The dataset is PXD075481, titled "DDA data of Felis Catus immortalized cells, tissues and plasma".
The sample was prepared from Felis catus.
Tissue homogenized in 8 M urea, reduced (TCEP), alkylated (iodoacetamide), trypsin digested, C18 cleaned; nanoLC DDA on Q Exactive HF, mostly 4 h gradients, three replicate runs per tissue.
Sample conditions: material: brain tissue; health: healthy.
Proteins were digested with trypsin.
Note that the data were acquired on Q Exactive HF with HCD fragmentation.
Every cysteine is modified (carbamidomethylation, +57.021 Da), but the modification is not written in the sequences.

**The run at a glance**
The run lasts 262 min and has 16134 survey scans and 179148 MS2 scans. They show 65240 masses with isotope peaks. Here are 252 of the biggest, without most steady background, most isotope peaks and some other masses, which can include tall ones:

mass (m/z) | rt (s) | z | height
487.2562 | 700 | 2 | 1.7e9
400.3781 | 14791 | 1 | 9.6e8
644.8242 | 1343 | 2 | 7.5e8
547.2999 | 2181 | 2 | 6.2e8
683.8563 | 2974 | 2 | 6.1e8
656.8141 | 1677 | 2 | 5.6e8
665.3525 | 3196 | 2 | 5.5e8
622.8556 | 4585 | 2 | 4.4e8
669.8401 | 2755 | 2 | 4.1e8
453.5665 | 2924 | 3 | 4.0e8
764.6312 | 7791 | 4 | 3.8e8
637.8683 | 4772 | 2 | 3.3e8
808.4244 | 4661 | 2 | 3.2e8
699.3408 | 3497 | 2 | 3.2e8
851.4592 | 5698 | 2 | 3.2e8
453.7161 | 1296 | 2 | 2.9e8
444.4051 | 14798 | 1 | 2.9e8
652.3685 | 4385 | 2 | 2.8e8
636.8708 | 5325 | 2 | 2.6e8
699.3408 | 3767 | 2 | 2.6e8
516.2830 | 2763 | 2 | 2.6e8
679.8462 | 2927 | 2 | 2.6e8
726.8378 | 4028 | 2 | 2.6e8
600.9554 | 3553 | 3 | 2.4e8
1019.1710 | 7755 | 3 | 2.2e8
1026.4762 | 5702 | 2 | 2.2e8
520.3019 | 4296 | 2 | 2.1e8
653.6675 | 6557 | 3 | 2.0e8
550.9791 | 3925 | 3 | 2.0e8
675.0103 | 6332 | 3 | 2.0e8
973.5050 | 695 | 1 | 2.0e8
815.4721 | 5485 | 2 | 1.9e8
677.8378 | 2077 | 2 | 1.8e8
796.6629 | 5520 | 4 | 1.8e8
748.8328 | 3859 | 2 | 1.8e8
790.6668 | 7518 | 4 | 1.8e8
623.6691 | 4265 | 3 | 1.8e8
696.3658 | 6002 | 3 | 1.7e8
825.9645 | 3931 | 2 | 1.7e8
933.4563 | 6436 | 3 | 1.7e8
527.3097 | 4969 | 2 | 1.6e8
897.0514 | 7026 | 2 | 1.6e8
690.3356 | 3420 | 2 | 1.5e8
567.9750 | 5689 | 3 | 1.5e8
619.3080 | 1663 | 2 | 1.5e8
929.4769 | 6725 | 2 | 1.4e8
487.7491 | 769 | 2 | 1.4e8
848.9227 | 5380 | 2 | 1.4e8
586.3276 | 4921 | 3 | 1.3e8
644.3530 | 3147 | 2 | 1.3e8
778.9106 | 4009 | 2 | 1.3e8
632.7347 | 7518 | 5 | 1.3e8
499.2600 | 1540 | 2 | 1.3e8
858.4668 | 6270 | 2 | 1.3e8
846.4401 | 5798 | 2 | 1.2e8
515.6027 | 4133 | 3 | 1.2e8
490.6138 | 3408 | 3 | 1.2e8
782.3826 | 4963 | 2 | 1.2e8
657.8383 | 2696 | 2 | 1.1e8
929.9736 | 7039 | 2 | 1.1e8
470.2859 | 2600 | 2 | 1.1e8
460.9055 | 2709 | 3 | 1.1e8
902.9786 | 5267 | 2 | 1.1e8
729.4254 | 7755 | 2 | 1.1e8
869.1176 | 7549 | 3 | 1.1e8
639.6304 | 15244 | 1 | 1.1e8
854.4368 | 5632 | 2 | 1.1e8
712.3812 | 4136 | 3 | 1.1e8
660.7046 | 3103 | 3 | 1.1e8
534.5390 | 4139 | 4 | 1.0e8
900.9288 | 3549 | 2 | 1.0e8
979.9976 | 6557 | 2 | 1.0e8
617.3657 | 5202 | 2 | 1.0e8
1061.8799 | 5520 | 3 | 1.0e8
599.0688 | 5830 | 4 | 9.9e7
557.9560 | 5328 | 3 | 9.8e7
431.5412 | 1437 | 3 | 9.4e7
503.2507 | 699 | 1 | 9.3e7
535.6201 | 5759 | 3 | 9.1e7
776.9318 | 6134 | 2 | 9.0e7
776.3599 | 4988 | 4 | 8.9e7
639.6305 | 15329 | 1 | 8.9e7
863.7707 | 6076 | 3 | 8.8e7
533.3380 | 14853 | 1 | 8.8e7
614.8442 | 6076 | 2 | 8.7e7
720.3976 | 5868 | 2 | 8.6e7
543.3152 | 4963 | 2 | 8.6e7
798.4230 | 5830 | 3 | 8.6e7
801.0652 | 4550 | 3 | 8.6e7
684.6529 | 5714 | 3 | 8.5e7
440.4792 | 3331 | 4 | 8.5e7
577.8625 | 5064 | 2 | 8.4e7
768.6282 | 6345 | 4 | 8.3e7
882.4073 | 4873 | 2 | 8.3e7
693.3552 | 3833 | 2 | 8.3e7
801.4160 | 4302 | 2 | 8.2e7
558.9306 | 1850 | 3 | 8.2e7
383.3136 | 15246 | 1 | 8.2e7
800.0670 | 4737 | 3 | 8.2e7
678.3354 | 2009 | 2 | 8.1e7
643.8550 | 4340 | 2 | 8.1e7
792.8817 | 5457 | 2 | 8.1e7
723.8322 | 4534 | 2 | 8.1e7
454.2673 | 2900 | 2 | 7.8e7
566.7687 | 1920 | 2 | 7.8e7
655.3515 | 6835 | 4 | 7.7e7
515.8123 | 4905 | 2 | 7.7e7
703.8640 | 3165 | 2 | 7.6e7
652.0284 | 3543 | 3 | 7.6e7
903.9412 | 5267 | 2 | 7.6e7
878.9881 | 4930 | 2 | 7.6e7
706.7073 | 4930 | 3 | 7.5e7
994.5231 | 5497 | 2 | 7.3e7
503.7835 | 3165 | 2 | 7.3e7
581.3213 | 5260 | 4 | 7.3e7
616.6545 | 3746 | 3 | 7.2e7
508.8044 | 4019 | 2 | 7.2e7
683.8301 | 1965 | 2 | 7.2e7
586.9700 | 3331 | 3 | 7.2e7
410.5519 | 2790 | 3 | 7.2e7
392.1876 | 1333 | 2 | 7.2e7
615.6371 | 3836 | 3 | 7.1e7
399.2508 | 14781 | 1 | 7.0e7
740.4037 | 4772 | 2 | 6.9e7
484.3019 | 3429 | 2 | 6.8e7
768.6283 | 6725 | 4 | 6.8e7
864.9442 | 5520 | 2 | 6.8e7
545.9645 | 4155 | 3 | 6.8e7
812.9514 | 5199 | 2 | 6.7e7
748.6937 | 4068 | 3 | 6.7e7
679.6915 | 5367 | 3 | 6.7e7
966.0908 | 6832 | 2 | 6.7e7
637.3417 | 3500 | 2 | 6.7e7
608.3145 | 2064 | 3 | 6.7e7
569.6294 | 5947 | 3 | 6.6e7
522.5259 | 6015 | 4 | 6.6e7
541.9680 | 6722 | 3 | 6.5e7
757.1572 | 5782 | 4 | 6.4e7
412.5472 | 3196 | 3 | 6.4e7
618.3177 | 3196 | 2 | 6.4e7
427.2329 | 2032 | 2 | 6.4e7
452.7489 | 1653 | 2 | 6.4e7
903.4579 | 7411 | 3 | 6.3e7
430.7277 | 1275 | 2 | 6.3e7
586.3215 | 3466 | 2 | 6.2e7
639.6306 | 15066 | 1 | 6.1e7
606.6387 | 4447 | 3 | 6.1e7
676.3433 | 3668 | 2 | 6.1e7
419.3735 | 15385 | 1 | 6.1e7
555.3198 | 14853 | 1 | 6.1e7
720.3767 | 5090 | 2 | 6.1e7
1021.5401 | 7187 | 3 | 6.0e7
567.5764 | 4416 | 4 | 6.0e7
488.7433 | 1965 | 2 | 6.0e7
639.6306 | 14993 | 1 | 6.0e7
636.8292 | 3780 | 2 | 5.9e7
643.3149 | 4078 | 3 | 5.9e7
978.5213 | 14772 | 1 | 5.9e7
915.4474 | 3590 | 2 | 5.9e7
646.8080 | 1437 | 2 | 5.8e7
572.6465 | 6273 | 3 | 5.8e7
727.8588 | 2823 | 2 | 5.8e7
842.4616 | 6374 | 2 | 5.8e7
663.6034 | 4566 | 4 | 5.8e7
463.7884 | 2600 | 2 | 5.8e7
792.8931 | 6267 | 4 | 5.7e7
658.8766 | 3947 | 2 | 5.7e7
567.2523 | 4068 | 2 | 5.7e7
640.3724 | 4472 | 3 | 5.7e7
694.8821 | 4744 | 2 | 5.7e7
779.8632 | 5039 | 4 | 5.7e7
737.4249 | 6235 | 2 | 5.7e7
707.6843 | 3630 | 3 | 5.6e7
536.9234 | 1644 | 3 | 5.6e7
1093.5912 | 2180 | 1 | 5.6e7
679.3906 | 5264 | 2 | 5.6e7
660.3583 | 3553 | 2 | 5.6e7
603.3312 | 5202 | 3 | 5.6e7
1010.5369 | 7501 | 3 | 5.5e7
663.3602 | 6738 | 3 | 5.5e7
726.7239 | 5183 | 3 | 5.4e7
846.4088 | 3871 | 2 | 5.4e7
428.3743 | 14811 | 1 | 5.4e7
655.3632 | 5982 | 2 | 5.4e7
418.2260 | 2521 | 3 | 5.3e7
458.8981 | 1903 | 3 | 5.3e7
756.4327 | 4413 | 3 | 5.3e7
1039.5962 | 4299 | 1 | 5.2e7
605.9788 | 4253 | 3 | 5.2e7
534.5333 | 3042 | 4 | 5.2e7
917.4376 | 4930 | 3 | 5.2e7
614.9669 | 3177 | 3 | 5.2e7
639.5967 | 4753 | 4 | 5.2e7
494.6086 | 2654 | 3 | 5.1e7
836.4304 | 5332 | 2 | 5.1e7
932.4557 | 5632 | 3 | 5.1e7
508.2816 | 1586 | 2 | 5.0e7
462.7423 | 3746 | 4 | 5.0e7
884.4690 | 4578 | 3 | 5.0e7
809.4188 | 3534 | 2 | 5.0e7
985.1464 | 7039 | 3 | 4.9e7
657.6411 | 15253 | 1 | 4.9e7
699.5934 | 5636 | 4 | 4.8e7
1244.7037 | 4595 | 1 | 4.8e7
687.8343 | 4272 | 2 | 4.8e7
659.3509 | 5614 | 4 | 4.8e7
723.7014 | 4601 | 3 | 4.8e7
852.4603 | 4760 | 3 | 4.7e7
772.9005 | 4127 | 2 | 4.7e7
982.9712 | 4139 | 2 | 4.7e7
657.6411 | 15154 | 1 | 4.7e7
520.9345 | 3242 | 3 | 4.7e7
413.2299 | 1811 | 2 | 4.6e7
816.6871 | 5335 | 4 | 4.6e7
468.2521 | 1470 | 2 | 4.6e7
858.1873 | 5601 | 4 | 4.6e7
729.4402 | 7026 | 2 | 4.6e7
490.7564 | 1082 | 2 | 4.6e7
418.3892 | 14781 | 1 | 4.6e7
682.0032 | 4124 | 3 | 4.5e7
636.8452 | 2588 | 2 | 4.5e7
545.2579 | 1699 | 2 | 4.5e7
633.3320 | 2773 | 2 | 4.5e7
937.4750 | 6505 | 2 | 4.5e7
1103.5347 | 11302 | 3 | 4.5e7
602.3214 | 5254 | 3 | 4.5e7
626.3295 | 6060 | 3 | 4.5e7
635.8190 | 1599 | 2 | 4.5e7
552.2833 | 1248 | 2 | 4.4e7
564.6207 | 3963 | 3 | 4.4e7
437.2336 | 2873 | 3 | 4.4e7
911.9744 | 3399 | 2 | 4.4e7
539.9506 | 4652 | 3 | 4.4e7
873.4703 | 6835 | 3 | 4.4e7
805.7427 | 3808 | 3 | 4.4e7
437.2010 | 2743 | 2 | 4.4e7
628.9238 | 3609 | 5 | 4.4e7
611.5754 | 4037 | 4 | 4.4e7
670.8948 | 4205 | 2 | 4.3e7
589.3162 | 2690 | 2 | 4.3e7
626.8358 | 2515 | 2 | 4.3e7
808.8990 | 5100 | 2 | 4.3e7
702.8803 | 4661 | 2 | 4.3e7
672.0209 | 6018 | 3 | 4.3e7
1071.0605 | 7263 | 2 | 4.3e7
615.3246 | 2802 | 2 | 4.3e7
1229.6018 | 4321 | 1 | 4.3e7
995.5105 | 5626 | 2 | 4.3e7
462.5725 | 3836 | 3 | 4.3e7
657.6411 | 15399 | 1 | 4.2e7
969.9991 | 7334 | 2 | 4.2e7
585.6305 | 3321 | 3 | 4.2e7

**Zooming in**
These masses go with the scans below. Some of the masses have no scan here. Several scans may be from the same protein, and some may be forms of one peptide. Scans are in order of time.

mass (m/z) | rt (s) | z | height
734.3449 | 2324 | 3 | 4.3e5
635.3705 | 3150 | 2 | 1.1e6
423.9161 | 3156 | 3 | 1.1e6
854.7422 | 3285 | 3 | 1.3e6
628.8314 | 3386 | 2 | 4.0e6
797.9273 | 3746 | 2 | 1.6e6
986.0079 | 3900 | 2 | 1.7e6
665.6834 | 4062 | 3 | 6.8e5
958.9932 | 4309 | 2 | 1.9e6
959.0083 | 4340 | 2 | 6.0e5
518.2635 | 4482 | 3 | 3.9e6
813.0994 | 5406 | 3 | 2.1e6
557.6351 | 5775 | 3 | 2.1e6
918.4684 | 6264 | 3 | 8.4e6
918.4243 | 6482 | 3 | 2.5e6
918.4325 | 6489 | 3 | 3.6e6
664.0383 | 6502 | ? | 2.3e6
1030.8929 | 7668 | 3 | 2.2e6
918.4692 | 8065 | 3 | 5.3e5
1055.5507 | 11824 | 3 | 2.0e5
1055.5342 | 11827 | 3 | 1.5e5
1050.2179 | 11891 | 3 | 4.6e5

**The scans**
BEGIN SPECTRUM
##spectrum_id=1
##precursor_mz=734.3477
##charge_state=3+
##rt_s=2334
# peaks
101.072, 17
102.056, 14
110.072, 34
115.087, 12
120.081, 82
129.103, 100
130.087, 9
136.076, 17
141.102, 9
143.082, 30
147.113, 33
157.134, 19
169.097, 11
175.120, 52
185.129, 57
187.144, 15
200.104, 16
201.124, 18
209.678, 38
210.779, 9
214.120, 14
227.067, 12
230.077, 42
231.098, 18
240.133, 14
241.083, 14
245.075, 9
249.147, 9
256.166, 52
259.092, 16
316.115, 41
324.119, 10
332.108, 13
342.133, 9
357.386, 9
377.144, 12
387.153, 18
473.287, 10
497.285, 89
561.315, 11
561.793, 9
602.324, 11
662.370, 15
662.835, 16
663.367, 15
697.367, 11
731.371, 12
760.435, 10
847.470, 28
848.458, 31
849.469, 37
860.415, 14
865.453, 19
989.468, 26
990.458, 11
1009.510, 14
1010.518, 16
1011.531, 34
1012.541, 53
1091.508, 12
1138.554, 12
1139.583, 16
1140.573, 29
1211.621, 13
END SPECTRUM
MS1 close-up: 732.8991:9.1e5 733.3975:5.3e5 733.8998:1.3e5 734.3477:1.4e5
Fragment matches:
175.12 y1
497.29 y4
249.15 y4^2
697.37 y6
865.45 y8
1009.51 y10
1138.55 y11
259.09 b2
241.08 b2-H2O
342.13 b3-H2O
102.06 a1
231.10 a2
101.07 Imm-Q
1010.52 y10 13C
Candidate sequences:
1) EETLSEDMKEGSPAAEPPQR (90%)

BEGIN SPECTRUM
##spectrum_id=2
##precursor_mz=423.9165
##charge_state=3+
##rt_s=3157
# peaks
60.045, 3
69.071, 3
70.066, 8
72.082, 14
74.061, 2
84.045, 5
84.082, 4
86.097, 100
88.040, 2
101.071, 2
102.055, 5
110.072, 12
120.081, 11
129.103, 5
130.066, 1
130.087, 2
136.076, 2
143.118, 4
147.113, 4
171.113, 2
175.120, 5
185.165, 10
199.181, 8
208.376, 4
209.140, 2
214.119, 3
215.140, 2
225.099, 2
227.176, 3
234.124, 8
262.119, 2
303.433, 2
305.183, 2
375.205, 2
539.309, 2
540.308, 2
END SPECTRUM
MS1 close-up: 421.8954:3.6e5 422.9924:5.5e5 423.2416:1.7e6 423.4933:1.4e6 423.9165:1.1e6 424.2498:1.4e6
Fragment matches:
147.11 y1
74.06 y1^2
305.18 y3
129.10 y1-H2O
130.09 y1-NH3
185.17 a2
199.18 LL-CO internal
214.12 VN internal
225.10 HS internal
227.18 LL internal
234.12 NF-CO internal
262.12 NF internal
375.21 NFL internal
60.05 Imm-S
72.08 Imm-V
84.05 Imm-Q-NH3
84.08 Imm-K-NH3
86.10 Imm-L/I
101.07 Imm-Q
110.07 Imm-H
120.08 Imm-F
Candidate sequences:
1) IVNFLLQHSAK (45%)

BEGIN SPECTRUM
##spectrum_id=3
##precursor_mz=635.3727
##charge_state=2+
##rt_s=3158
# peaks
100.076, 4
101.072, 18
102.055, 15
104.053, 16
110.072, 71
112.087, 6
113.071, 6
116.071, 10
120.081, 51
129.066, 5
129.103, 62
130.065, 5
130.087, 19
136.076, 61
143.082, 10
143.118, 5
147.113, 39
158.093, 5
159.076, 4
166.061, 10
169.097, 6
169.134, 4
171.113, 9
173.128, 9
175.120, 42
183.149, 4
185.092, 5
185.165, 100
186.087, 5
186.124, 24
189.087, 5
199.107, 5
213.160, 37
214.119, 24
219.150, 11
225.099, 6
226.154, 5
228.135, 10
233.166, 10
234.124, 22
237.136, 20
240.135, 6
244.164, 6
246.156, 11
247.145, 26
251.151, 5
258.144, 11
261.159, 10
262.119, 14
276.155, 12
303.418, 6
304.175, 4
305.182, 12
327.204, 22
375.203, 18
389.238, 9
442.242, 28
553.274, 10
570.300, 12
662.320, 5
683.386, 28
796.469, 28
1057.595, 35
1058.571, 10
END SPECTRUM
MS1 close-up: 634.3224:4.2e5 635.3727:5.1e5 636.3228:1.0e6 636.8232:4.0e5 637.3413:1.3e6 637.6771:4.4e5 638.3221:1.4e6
Fragment matches:
147.11 y1
305.18 y3
442.24 y4
570.30 y5
683.39 y6
796.47 y7
213.16 b2
327.20 b3
129.10 y1-H2O
130.09 y1-NH3
553.27 y5-NH3
185.17 a2
159.08 SA internal
186.12 VN-CO internal
214.12 VN internal
225.10 HS internal
233.17 FL-CO internal
234.12 NF-CO internal
261.16 FL internal
262.12 NF internal
375.20 NFL internal
101.07 Imm-Q
110.07 Imm-H
120.08 Imm-F
Candidate sequences:
1) IVNFLLQHSAK (99%)

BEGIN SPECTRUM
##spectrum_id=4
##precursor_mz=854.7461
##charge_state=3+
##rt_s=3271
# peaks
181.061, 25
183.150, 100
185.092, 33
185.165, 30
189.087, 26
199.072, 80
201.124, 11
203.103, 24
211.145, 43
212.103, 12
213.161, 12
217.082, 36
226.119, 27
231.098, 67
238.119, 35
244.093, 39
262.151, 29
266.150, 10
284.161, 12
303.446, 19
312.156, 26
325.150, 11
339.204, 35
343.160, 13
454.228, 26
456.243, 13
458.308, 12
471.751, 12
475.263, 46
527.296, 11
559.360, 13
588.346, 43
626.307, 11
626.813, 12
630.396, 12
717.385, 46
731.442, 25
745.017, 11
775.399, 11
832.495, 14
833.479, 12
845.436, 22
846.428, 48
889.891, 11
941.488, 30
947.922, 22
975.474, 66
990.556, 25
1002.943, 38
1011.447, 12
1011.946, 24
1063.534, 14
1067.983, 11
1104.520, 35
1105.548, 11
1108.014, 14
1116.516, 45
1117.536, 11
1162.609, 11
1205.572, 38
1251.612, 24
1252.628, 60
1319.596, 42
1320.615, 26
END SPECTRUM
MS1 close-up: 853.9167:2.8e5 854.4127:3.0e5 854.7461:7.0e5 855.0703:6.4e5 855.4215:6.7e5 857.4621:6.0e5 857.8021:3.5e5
Fragment matches:
262.15 y2
475.26 y4
588.35 y5
717.39 y6
846.43 y7
975.47 y8
1104.52 y9
1205.57 y10
1319.60 y11
889.89 y15^2
1011.45 y17^2
1067.98 y18^2
1116.52 y19^2
217.08 b2
1002.94 y17-NH3^2
1108.01 y19-NH3^2
199.07 b2-H2O
312.16 b3-H2O
189.09 a2
183.15 LP-CO internal
201.12 SL internal
203.10 TE-CO internal
211.15 LP internal
231.10 TE internal
244.09 QD internal
339.20 PLQ internal
454.23 PLQD internal
456.24 ELNV internal
1011.95 y17^2 13C
Candidate sequences:
1) ESLPLQDTDDKNTEEEELNVSR isolated at M+1 (99%)

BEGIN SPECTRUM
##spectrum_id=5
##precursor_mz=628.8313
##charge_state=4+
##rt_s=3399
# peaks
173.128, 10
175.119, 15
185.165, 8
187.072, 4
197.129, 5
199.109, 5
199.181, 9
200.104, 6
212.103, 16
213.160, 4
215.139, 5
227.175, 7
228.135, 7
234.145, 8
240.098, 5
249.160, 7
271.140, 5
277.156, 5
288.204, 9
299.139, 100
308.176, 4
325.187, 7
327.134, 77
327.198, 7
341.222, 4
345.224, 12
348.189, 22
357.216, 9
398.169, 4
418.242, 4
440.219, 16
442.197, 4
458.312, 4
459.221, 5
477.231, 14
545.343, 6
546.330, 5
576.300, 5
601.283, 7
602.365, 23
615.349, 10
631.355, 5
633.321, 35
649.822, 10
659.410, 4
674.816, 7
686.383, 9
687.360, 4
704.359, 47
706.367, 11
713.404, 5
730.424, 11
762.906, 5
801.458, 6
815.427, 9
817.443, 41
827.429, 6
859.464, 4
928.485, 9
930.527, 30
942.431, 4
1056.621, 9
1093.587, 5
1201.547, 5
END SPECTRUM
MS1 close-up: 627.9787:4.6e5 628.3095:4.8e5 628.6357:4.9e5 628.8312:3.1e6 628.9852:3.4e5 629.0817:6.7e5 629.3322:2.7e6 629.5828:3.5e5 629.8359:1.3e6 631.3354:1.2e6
Fragment matches:
175.12 y1
345.22 y3
458.31 y4
545.34 y5
602.37 y6
730.42 y7
859.46 y8
357.22 b3
713.40 y7-NH3
Candidate sequences:
1) KLDPAQSASRENLLEEQGSIAVR isolated at M+1 (90%)

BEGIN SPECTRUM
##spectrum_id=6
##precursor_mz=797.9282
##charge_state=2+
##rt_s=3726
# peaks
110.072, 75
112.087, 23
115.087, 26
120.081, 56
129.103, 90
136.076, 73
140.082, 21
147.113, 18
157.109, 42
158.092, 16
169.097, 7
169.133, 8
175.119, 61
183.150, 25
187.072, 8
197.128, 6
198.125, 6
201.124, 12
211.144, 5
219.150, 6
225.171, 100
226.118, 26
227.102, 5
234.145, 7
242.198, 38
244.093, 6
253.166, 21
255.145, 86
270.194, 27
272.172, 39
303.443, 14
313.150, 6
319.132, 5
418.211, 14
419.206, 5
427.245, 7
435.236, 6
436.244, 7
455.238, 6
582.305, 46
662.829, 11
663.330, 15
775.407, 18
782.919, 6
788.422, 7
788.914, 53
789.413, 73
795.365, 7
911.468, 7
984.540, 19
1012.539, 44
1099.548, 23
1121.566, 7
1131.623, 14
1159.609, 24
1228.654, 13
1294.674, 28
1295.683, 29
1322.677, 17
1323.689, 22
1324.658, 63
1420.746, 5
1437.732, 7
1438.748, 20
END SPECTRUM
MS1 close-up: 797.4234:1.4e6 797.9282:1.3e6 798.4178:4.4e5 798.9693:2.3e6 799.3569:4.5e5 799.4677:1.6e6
Fragment matches:
175.12 y1
272.17 y2
435.24 y3
582.31 y4
911.47 y7
1099.55 y9
1324.66 y11
662.83 y11^2
1437.73 y12
270.19 b2
1012.54 b9
1159.61 b10
1322.68 b11
157.11 y1-H2O
158.09 y1-NH3
255.15 y2-NH3
418.21 y3-NH3
253.17 b2-NH3
242.20 a2
1131.62 a10
1294.67 a11
788.42 precursor-H2O^2
788.91 precursor-NH3^2
183.15 IP-CO internal
198.13 PQ-CO internal
201.12 LS internal
211.14 IP internal
226.12 PQ internal
313.15 PQS internal
112.09 Imm-R-NH3
120.08 Imm-F
136.08 Imm-Y
663.33 y11^2 13C
789.41 precursor-NH3^2 13C
1295.68 a11 13C
1323.69 b11 13C
1438.75 y12 13C
Candidate sequences:
1) RIPQSTLSEFYPR isolated at M+1 (90%)

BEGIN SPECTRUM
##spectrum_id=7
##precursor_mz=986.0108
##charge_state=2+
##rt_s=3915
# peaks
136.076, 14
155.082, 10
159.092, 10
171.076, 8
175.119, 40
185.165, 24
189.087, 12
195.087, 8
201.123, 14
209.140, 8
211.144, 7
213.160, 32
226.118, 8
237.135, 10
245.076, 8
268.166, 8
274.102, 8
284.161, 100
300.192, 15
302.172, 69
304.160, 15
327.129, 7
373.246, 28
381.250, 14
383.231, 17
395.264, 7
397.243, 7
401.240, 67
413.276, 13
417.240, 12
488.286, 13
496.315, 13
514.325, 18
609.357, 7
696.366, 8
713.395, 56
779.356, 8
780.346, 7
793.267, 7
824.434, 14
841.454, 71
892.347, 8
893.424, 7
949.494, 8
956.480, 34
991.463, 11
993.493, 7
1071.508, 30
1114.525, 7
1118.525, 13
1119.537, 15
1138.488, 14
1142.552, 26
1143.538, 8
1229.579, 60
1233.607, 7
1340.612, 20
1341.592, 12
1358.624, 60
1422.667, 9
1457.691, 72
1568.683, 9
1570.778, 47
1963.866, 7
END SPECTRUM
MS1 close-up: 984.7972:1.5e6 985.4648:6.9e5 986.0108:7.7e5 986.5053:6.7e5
Fragment matches:
175.12 y1
304.16 y2
488.29 y4
713.40 y6
841.45 y7
956.48 y8
1071.51 y9
1142.55 y10
1229.58 y11
1358.62 y12
1457.69 y13
1570.78 y14
189.09 b2
302.17 b3
401.24 b4
514.33 b5
696.37 y6-NH3
824.43 y7-NH3
1340.61 y12-H2O
1341.59 y12-NH3
171.08 b2-H2O
284.16 b3-H2O
383.23 b4-H2O
496.32 b5-H2O
373.25 a4
185.17 LV-CO internal
201.12 SL internal
213.16 LV internal
226.12 QP internal
274.10 SAD internal
300.19 SLV internal
413.28 SLVI internal
Candidate sequences:
1) TSLVIVESADDQPQALER (99%)

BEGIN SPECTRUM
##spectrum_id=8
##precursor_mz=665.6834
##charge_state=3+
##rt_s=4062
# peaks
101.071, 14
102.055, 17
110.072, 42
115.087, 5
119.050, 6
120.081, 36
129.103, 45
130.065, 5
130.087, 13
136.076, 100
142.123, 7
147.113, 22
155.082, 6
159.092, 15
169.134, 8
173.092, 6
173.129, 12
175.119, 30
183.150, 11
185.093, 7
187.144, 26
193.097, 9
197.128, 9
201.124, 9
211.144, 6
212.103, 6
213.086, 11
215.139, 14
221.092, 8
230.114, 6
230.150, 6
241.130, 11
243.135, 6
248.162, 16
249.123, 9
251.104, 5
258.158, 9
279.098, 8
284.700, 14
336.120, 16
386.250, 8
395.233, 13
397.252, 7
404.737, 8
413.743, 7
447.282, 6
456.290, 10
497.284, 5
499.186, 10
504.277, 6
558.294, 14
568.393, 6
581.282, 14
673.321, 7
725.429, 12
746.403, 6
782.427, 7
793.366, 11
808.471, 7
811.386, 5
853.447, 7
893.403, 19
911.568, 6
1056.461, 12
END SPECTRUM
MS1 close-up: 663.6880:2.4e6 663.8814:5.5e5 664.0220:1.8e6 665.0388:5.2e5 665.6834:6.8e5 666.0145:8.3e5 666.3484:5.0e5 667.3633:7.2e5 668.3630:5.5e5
Fragment matches:
147.11 y1
248.16 y2
395.23 y3
558.29 y4
673.32 y5
893.40 y7
1056.46 y8
258.16 b2
386.25 b3
725.43 b6
413.74 b7^2
129.10 y1-H2O
130.09 y1-NH3
230.15 y2-H2O
241.13 b2-NH3
808.47 b7-H2O
404.74 b7-H2O^2
336.12 GYD internal
499.19 YGYD internal
102.06 Imm-E
120.08 Imm-F
136.08 Imm-Y
Candidate sequences:
1) TRKPLETLYGYDYFTK (99%)

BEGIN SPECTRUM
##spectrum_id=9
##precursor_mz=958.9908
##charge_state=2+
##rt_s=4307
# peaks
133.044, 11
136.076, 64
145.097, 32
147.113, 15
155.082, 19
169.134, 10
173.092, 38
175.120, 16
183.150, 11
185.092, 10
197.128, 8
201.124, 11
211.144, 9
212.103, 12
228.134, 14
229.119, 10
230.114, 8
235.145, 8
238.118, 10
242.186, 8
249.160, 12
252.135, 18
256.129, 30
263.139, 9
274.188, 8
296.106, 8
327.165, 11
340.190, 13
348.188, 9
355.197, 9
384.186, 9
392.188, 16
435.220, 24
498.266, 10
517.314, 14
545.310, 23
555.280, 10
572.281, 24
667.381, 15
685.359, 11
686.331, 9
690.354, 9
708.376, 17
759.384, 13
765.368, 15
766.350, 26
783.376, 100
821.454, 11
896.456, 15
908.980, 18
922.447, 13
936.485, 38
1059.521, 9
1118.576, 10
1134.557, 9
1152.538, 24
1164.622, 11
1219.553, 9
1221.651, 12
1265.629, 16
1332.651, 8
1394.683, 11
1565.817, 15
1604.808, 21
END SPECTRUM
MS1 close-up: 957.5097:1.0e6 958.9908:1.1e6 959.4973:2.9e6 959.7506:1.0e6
Fragment matches:
175.12 y1
274.19 y2
759.38 y6
922.45 y7
1152.54 y9
1265.63 y10
1394.68 y11
1604.81 y13
242.19 b2
708.38 b12^2
340.19 PLE internal
133.04 Imm-C(cam)
136.08 Imm-Y
Candidate sequences:
1) LKAPLEITEYPCVEVR (90%)

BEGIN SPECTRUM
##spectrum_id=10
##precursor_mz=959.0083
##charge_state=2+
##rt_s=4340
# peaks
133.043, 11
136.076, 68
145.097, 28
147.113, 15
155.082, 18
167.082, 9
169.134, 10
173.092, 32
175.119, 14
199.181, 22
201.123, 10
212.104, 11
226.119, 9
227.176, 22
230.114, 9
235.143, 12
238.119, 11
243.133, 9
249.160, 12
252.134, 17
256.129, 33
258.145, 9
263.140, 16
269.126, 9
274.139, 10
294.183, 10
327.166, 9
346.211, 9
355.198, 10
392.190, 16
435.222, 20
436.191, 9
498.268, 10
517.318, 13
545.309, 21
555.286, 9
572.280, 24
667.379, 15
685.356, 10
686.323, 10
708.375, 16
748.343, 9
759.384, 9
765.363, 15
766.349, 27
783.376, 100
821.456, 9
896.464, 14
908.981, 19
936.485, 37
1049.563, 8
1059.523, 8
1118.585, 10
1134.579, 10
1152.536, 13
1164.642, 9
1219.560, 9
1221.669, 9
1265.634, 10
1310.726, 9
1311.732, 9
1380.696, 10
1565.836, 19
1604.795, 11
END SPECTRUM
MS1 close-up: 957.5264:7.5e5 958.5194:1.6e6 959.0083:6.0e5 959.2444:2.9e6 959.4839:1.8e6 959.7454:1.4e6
Same precursor as scan 9. Recurring here: that scan's b12^2, y1, y6, y9, y10 and y13.
Fragment matches:
175.12 y1
759.38 y6
1152.54 y9
1265.63 y10
1604.80 y13
708.38 b12^2
133.04 Imm-C(cam)
136.08 Imm-Y
Candidate sequences:
1) LKAPLEITEYPCVEVR (90%)

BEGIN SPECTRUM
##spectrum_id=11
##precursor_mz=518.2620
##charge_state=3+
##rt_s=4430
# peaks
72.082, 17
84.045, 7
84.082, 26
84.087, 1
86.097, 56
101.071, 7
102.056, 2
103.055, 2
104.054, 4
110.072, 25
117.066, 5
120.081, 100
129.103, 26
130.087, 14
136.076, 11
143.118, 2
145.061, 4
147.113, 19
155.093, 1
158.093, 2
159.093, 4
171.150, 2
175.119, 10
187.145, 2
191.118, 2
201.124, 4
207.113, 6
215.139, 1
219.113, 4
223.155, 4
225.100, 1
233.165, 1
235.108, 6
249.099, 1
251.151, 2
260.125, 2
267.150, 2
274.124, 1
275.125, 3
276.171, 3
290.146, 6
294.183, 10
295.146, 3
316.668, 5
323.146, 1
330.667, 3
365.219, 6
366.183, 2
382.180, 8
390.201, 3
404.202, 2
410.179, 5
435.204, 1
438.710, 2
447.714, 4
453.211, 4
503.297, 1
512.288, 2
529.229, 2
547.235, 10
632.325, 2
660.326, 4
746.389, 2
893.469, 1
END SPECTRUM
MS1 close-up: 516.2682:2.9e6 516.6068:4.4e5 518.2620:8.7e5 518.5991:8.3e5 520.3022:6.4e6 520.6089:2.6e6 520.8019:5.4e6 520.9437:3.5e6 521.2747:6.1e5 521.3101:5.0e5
Fragment matches:
147.11 y1
294.18 y2
365.22 y3
512.29 y4
746.39 y6
893.47 y7
145.06 b2
410.18 b4
547.24 b5
274.12 b5^2
660.33 b6
330.67 b6^2
404.20 b7^2
447.71 b8^2
129.10 y1-H2O
130.09 y1-NH3
276.17 y2-H2O
632.33 y10-NH3^2
529.23 b5-H2O
438.71 b8-H2O^2
117.07 a2
191.12 FA-CO internal
207.11 FS-CO internal
219.11 FA internal
223.16 HI-CO internal
235.11 FS internal
251.15 HI internal
267.15 FF-CO internal
275.13 HH internal
295.15 FF internal
323.15 GQH internal
366.18 FFA internal
382.18 FSF internal
453.21 SFFA internal
84.05 Imm-Q-NH3
84.08 Imm-K-NH3
86.10 Imm-L/I
101.07 Imm-Q
110.07 Imm-H
120.08 Imm-F
Candidate sequences:
1) SGQHHIFSFFAFK (99%)

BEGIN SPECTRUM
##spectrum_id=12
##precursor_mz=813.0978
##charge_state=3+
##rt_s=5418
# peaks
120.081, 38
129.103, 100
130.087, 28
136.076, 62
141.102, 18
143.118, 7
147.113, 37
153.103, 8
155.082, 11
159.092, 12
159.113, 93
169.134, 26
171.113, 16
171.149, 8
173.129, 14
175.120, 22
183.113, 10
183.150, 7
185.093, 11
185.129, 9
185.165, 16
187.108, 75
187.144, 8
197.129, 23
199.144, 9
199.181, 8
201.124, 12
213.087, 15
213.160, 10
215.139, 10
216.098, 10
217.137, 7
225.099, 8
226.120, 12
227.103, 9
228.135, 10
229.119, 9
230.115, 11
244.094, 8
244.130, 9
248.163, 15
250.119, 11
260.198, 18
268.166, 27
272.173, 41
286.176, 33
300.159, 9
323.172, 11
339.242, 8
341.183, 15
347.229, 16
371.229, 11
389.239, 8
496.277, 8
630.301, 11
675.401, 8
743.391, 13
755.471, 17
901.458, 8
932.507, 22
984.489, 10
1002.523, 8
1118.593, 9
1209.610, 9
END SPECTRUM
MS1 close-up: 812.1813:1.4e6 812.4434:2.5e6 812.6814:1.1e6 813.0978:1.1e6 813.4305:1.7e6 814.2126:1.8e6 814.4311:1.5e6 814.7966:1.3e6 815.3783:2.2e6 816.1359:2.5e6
Fragment matches:
147.11 y1
248.16 y2
347.23 y3
675.40 y6
932.51 y9
1209.61 y11
630.30 b5
743.39 b6
901.46 b8
1002.52 b9
129.10 y1-H2O
130.09 y1-NH3
226.12 b2-NH3
984.49 b9-H2O
136.08 Imm-Y
Candidate sequences:
1) KNQMQIASTLLNYGAETNIVTK (90%)

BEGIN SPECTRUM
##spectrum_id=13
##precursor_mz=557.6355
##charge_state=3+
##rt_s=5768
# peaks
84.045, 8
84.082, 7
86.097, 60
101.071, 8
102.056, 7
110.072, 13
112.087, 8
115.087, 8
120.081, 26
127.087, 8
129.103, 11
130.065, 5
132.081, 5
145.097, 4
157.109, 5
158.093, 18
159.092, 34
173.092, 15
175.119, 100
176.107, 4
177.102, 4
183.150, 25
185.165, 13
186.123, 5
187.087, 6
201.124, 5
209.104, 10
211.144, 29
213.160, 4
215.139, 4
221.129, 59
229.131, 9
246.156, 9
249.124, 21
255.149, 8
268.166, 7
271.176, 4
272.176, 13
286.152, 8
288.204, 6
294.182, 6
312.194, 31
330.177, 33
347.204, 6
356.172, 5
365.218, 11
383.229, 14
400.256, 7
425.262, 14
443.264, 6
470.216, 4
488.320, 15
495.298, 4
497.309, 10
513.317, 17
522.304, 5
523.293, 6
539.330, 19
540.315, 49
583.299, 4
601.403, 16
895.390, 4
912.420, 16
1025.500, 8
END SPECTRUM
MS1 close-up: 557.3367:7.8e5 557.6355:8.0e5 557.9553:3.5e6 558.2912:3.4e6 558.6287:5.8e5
Fragment matches:
175.12 y1
288.20 y2
488.32 y4
601.40 y5
209.10 b2
356.17 b3
470.22 b4
583.30 b5
157.11 y1-H2O
158.09 y1-NH3
271.18 y2-NH3
84.05 Imm-E-H2O
86.10 Imm-L/I
102.06 Imm-E
110.07 Imm-H
112.09 Imm-R-NH3
120.08 Imm-F
Candidate sequences:
1) AHFNLDESGVLSLIR (99%)

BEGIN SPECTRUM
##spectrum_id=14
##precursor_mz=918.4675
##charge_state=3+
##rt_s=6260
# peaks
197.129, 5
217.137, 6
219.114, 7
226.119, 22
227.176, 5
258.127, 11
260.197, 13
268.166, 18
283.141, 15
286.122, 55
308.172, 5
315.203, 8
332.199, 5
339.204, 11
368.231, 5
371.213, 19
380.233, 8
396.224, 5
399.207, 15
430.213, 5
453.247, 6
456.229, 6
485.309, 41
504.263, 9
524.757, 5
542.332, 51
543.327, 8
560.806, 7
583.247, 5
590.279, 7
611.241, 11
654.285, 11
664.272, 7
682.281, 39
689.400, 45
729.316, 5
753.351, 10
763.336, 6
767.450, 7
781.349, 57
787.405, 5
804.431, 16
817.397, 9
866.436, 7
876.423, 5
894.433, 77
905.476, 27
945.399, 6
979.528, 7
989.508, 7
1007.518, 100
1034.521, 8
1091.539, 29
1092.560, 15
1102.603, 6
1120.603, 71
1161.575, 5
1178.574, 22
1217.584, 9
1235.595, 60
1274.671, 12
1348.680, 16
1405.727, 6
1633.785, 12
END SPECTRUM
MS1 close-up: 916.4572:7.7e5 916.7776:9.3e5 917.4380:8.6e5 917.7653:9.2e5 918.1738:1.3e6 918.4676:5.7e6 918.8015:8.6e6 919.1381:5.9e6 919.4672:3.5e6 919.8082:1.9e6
Fragment matches:
260.20 y2
485.31 y4
542.33 y5
689.40 y6
804.43 y7
905.48 y8
1034.52 y9
1091.54 y10
1178.57 y11
1235.60 y12
1348.68 y13
1633.79 y16
817.40 y16^2
611.24 b6
682.28 b7
781.35 b8
894.43 b9
1007.52 b10
504.26 b10^2
1120.60 b11
560.81 b11^2
1274.67 b13
1405.73 b14
787.41 y7-NH3
1217.58 y12-H2O
664.27 b7-H2O
763.34 b8-H2O
876.42 b9-H2O
989.51 b10-H2O
583.25 a6
654.29 a7
753.35 a8
866.44 a9
979.53 a10
226.12 PQ internal
227.18 LL internal
268.17 LPG internal
283.14 GPQ internal
286.12 PGM internal
308.17 HAV internal
339.20 PQI internal
396.22 GPQI internal
399.21 LPGM internal
430.21 FGPQ internal
456.23 PGMLG internal
Candidate sequences:
1) TGEGEHAVLLLPGMLGSGETDFGPQIK (99%)

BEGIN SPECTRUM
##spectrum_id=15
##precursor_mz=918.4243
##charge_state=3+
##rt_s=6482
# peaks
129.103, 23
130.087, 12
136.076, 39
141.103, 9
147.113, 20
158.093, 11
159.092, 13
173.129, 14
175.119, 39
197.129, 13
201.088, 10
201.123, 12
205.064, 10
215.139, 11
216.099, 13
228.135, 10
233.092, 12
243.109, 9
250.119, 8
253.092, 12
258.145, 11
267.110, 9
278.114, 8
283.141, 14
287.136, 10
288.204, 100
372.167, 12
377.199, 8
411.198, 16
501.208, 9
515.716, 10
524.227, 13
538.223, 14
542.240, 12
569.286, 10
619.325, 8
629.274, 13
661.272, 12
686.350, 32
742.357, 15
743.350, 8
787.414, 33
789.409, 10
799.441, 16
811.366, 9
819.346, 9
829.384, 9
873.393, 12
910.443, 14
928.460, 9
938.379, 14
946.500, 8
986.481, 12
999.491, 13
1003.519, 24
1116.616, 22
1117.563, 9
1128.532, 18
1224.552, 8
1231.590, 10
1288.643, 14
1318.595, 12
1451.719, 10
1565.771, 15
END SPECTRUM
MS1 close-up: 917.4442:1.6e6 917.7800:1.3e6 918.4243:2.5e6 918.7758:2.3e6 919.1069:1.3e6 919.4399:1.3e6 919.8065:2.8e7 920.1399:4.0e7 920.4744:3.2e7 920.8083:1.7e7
Fragment matches:
175.12 y1
288.20 y2
686.35 y6
799.44 y7
946.50 y8
1003.52 y9
1116.62 y10
1288.64 y12
1451.72 y13
1565.77 y14
278.11 b2
938.38 b7
538.22 b8^2
819.35 b13^2
158.09 y1-NH3
986.48 y9-NH3
1224.55 b21-H2O^2
250.12 a2
228.14 IN internal
253.09 HD internal
136.08 Imm-Y
Candidate sequences:
1) YNHDFNFHINYGDLGFLGPEDLR (99%)
Probably co-isolated: AYHEQLSVAEITNACFEPANQMVK/3 at m/z 917.43, with y1 147.11, b3 372.17, b4 501.21, y5 619.33, b6 742.36, y7 787.41, b7 829.38, b8 928.46, b9 999.49, b10 1128.53

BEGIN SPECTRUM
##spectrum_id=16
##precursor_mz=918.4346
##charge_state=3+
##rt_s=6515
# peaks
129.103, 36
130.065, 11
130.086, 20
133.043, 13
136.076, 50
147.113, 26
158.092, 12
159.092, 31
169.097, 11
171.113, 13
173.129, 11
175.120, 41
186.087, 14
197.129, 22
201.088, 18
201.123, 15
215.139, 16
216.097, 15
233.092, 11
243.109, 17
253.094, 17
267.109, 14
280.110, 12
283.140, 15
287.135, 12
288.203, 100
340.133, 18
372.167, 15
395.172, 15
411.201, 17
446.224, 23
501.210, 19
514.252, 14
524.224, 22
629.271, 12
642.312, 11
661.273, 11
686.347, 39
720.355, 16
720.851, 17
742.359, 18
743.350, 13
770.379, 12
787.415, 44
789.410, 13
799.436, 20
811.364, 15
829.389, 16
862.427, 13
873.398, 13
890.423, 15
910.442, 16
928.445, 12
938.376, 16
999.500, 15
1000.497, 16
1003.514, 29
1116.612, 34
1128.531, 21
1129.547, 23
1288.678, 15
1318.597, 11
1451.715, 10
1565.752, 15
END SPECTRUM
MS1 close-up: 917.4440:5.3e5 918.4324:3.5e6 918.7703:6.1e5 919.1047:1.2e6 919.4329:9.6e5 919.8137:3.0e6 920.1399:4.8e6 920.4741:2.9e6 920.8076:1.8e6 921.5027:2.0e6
Same precursor as scan 15. Shared peaks include that scan's y1, y2, y6, y7, y9, y10, y13 and y14.
Fragment matches:
175.12 y1
288.20 y2
686.35 y6
799.44 y7
1003.51 y9
1116.61 y10
1288.68 y12
1451.72 y13
1565.75 y14
938.38 b7
158.09 y1-NH3
136.08 Imm-Y
Candidate sequences:
1) YNHDFNFHINYGDLGFLGPEDLR (90%)
Probably co-isolated: AYHEQLSVAEITNACFEPANQMVK/3 at m/z 917.43, with y1 147.11, b3 372.17, b4 501.21, b5 629.27, y7 787.42, b7 829.39, b10 1128.53

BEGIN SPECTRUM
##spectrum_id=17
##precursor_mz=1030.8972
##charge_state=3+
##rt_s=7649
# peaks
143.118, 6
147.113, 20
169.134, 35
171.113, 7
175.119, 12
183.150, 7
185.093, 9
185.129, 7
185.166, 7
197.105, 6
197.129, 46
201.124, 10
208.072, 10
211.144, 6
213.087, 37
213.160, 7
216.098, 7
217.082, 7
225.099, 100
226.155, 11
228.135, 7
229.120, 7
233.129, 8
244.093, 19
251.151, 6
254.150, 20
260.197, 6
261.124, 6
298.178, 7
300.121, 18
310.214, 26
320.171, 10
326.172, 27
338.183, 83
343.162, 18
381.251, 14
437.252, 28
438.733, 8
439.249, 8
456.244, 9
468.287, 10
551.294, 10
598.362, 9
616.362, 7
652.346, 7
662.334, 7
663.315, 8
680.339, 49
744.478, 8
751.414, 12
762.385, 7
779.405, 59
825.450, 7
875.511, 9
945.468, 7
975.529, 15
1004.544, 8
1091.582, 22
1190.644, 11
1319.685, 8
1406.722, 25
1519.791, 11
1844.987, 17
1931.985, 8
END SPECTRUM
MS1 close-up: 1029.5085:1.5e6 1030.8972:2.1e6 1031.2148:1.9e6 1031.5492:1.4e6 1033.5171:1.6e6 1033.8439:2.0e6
Fragment matches:
147.11 y1
260.20 y2
616.36 y5
875.51 y7
1004.54 y8
1091.58 y9
1190.64 y10
1319.69 y11
1406.72 y12
1519.79 y13
1844.99 y16
1931.99 y17
225.10 b2
338.18 b3
437.25 b4
551.29 b5
680.34 b6
779.41 b7
438.73 b8^2
975.53 b9
598.36 y5-H2O
320.17 b3-H2O
662.33 b6-H2O
663.32 b6-NH3
762.39 b7-NH3
197.11 a2
652.35 a6
751.41 a7
169.13 VP-CO internal
185.09 SP internal
185.13 LA internal
185.17 LV-CO internal
197.13 VP internal
201.12 LS internal
213.09 PD internal
213.16 LV internal
216.10 NE-CO internal
217.08 SE internal
229.12 EV internal
244.09 NE internal
251.15 HL internal
300.12 SPD internal
310.21 PVL internal
326.17 EVP internal
343.16 VNE internal
381.25 PVLA internal
456.24 LVNE internal
Candidate sequences:
1) SHLVNEVPVLASPDLLSEVSEMKQDLIK (99%)

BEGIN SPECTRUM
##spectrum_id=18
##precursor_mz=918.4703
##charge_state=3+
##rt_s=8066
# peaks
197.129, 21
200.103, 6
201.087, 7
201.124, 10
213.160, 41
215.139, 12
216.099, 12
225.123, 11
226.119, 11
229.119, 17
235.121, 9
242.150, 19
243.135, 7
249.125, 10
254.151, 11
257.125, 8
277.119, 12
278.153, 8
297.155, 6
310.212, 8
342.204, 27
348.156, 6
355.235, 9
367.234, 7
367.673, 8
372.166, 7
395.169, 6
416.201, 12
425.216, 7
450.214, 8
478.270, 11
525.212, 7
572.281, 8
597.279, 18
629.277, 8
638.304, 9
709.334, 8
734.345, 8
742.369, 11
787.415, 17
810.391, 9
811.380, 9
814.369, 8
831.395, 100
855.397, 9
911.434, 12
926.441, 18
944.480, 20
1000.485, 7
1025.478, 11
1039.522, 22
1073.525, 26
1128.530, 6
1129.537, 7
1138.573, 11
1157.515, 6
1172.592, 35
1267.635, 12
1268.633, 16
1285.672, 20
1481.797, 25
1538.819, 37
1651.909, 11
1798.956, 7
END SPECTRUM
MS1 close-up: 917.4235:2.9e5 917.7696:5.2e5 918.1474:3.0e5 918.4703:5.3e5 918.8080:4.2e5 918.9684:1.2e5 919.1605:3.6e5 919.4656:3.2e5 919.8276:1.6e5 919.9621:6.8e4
Fragment matches: no ion series assigned
Candidate sequences: no peptide assigned

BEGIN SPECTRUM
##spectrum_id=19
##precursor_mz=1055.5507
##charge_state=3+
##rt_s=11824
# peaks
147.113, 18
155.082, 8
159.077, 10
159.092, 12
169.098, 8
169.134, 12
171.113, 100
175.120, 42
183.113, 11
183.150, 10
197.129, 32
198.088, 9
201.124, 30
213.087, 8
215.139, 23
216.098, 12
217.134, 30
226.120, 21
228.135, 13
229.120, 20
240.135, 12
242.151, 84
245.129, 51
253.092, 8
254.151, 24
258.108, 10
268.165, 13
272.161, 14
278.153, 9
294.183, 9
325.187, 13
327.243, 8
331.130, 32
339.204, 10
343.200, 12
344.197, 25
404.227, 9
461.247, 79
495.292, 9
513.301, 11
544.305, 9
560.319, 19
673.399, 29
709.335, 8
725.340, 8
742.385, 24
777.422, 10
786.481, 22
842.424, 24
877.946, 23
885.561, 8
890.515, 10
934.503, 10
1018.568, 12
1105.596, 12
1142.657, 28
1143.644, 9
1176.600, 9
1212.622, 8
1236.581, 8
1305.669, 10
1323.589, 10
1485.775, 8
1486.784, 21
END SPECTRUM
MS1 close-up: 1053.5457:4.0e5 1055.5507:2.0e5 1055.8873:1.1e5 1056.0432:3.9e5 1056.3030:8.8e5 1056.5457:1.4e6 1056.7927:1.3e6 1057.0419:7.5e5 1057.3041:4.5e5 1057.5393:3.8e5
Fragment matches:
175.12 y1
404.23 y4
461.25 y5
560.32 y6
673.40 y7
786.48 y8
885.56 y9
1142.66 y11
1485.78 y14
197.13 b2
254.15 b3
777.42 b8
890.52 b9
1018.57 b10
1105.60 b11
1305.67 b13
169.13 a2
325.19 PVQ internal
Candidate sequences:
1) VPGPVQQALQSAEM[Oxidation]NLDEVEQVILVGGATR (99%)

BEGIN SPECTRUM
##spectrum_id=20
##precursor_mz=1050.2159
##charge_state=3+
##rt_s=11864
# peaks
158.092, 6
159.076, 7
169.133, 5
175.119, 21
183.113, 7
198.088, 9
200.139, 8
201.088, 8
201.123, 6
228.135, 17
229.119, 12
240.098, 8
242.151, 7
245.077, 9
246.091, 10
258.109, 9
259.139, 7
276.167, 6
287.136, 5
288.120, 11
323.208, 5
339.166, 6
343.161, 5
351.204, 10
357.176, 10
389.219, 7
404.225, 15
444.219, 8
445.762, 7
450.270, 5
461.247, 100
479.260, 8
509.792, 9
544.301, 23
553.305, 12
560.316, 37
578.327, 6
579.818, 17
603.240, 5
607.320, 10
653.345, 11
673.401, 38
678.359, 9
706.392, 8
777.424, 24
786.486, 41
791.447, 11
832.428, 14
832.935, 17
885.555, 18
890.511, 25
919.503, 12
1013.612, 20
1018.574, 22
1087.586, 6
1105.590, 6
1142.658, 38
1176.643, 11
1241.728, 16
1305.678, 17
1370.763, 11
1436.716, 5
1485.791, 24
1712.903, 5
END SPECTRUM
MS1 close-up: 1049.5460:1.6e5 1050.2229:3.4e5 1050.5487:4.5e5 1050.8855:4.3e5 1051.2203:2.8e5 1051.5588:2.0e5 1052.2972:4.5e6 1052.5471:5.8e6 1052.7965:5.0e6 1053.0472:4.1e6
Against scan 19, this peptide measures about 16.00 Da lighter. The peaks in common include scan 19's y4, y5, y6, y7, y8, y9, y11 and y14.
Fragment matches:
175.12 y1
276.17 y2
404.23 y4
461.25 y5
560.32 y6
673.40 y7
786.49 y8
885.56 y9
1013.61 y10
1142.66 y11
1241.73 y12
1370.76 y13
1485.79 y14
1712.90 y16
351.20 b4
450.27 b5
578.33 b6
706.39 b7
777.42 b8
890.51 b9
1018.57 b10
1105.59 b11
1176.64 b12
1305.68 b13
1436.72 b14
158.09 y1-NH3
259.14 y2-NH3
444.22 y5-NH3
1087.59 b11-H2O
169.13 a2
323.21 a4
159.08 SA internal
200.14 VQ-CO internal
201.09 AE internal
201.12 LD-CO internal
228.14 VQ internal
229.12 LD internal
240.10 EQ-H2O internal
242.15 LQ internal
245.08 DE internal
246.09 MN internal
258.11 EQ internal
287.14 QSA internal
288.12 SAE internal
339.17 VEQ-H2O internal
343.16 NLD internal
357.18 VEQ internal
479.26 PGPVQ internal
607.32 PGPVQQ internal
Candidate sequences:
1) VPGPVQQALQSAEMNLDEVEQVILVGGATR (98%)

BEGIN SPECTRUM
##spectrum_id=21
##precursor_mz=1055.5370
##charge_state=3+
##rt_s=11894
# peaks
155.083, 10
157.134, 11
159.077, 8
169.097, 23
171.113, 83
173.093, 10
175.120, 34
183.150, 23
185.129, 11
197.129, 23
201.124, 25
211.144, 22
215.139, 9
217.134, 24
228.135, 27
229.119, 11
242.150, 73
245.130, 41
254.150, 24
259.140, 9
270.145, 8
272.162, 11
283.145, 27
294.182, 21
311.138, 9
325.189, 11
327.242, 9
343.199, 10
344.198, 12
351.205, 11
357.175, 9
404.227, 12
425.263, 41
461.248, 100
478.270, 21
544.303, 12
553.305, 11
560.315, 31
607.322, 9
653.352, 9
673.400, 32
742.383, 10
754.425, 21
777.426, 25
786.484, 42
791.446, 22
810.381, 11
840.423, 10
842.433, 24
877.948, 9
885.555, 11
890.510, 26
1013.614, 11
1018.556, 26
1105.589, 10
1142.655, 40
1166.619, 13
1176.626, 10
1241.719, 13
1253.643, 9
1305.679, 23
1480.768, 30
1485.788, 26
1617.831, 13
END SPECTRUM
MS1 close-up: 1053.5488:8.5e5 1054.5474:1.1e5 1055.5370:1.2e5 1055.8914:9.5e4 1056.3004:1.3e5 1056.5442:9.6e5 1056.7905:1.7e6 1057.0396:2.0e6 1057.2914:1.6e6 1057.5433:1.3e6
Same precursor as scan 19. The peaks in common include that scan's y4, y5, y6, y7, y8, y9, y11 and y14.
Fragment matches:
175.12 y1
404.23 y4
461.25 y5
560.32 y6
673.40 y7
786.48 y8
885.56 y9
1013.61 y10
1142.66 y11
1241.72 y12
1485.79 y14
197.13 b2
254.15 b3
351.21 b4
777.43 b8
890.51 b9
1018.56 b10
1105.59 b11
1176.63 b12
1305.68 b13
259.14 y2-NH3
325.19 PVQ internal
357.18 VEQ internal
607.32 PGPVQQ internal
Candidate sequences:
1) VPGPVQQALQSAEM[Oxidation]NLDEVEQVILVGGATR (98%)
Probably co-isolated: YFTDLFDYLPLTALVDGQIFCLHGGLSPSIDTLDHIR/4 at m/z 1056.53, with b2 311.14, y3 425.26, y6 754.43, y10 1166.62, y11 1253.64, y14 1480.77, y15 1617.83

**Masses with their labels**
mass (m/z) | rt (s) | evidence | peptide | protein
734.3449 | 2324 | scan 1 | EETLSEDMKEGSPAAEPPQR | ANK2
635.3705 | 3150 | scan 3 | IVNFLLQHSAK | a variant or close relative of ANK2
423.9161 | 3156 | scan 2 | IVNFLLQHSAK (only a guess) | a variant or close relative of ANK2, if the peptide is right
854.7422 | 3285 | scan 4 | ESLPLQDTDDKNTEEEELNVSR isolated at M+1 | ANK2
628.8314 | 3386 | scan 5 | KLDPAQSASRENLLEEQGSIAVR isolated at M+1 | SPTAN1
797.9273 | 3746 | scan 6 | RIPQSTLSEFYPR isolated at M+1 | PGM1
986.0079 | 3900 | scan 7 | TSLVIVESADDQPQALER | ANK2
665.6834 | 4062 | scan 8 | TRKPLETLYGYDYFTK | BPHL
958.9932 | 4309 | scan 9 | LKAPLEITEYPCVEVR | ANK2
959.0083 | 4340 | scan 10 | LKAPLEITEYPCVEVR | ANK2
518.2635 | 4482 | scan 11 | SGQHHIFSFFAFK | ANK2
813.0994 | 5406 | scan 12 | KNQMQIASTLLNYGAETNIVTK | ANK2
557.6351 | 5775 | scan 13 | AHFNLDESGVLSLIR | HYOU1
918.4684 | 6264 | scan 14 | TGEGEHAVLLLPGMLGSGETDFGPQIK | BPHL
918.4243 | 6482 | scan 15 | YNHDFNFHINYGDLGFLGPEDLR | HYOU1
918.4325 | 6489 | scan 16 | YNHDFNFHINYGDLGFLGPEDLR | HYOU1
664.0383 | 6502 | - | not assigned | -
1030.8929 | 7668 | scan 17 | SHLVNEVPVLASPDLLSEVSEMKQDLIK | ANK2
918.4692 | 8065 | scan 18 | not assigned | -
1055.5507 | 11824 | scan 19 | VPGPVQQALQSAEM[Oxidation]NLDEVEQVILVGGATR | HYOU1
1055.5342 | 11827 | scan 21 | VPGPVQQALQSAEM[Oxidation]NLDEVEQVILVGGATR | HYOU1
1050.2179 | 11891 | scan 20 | VPGPVQQALQSAEMNLDEVEQVILVGGATR | HYOU1

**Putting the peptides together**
- Scans 1, 3, 4, 7, 9, 10, 11, 12 and 17: 8 peptides of Ankyrin 2 (ANK2, A0ABI7Y0V4) or of its close relatives. Scan 2 may belong here too.
- Scans 8 and 14: 2 peptides of AB hydrolase-1 domain-containing protein (BPHL, A0ABI7ZMW6). These scans cover residues 56-82 and 189-204 of its 291 residues.
- Scans 13, 15, 16, 19, 20 and 21: 3 peptides of Hypoxia up-regulated protein 1 (HYOU1, A0ABI7ZPE1). These scans cover residues 359-388, 487-509 and 541-555 of its 1000 residues.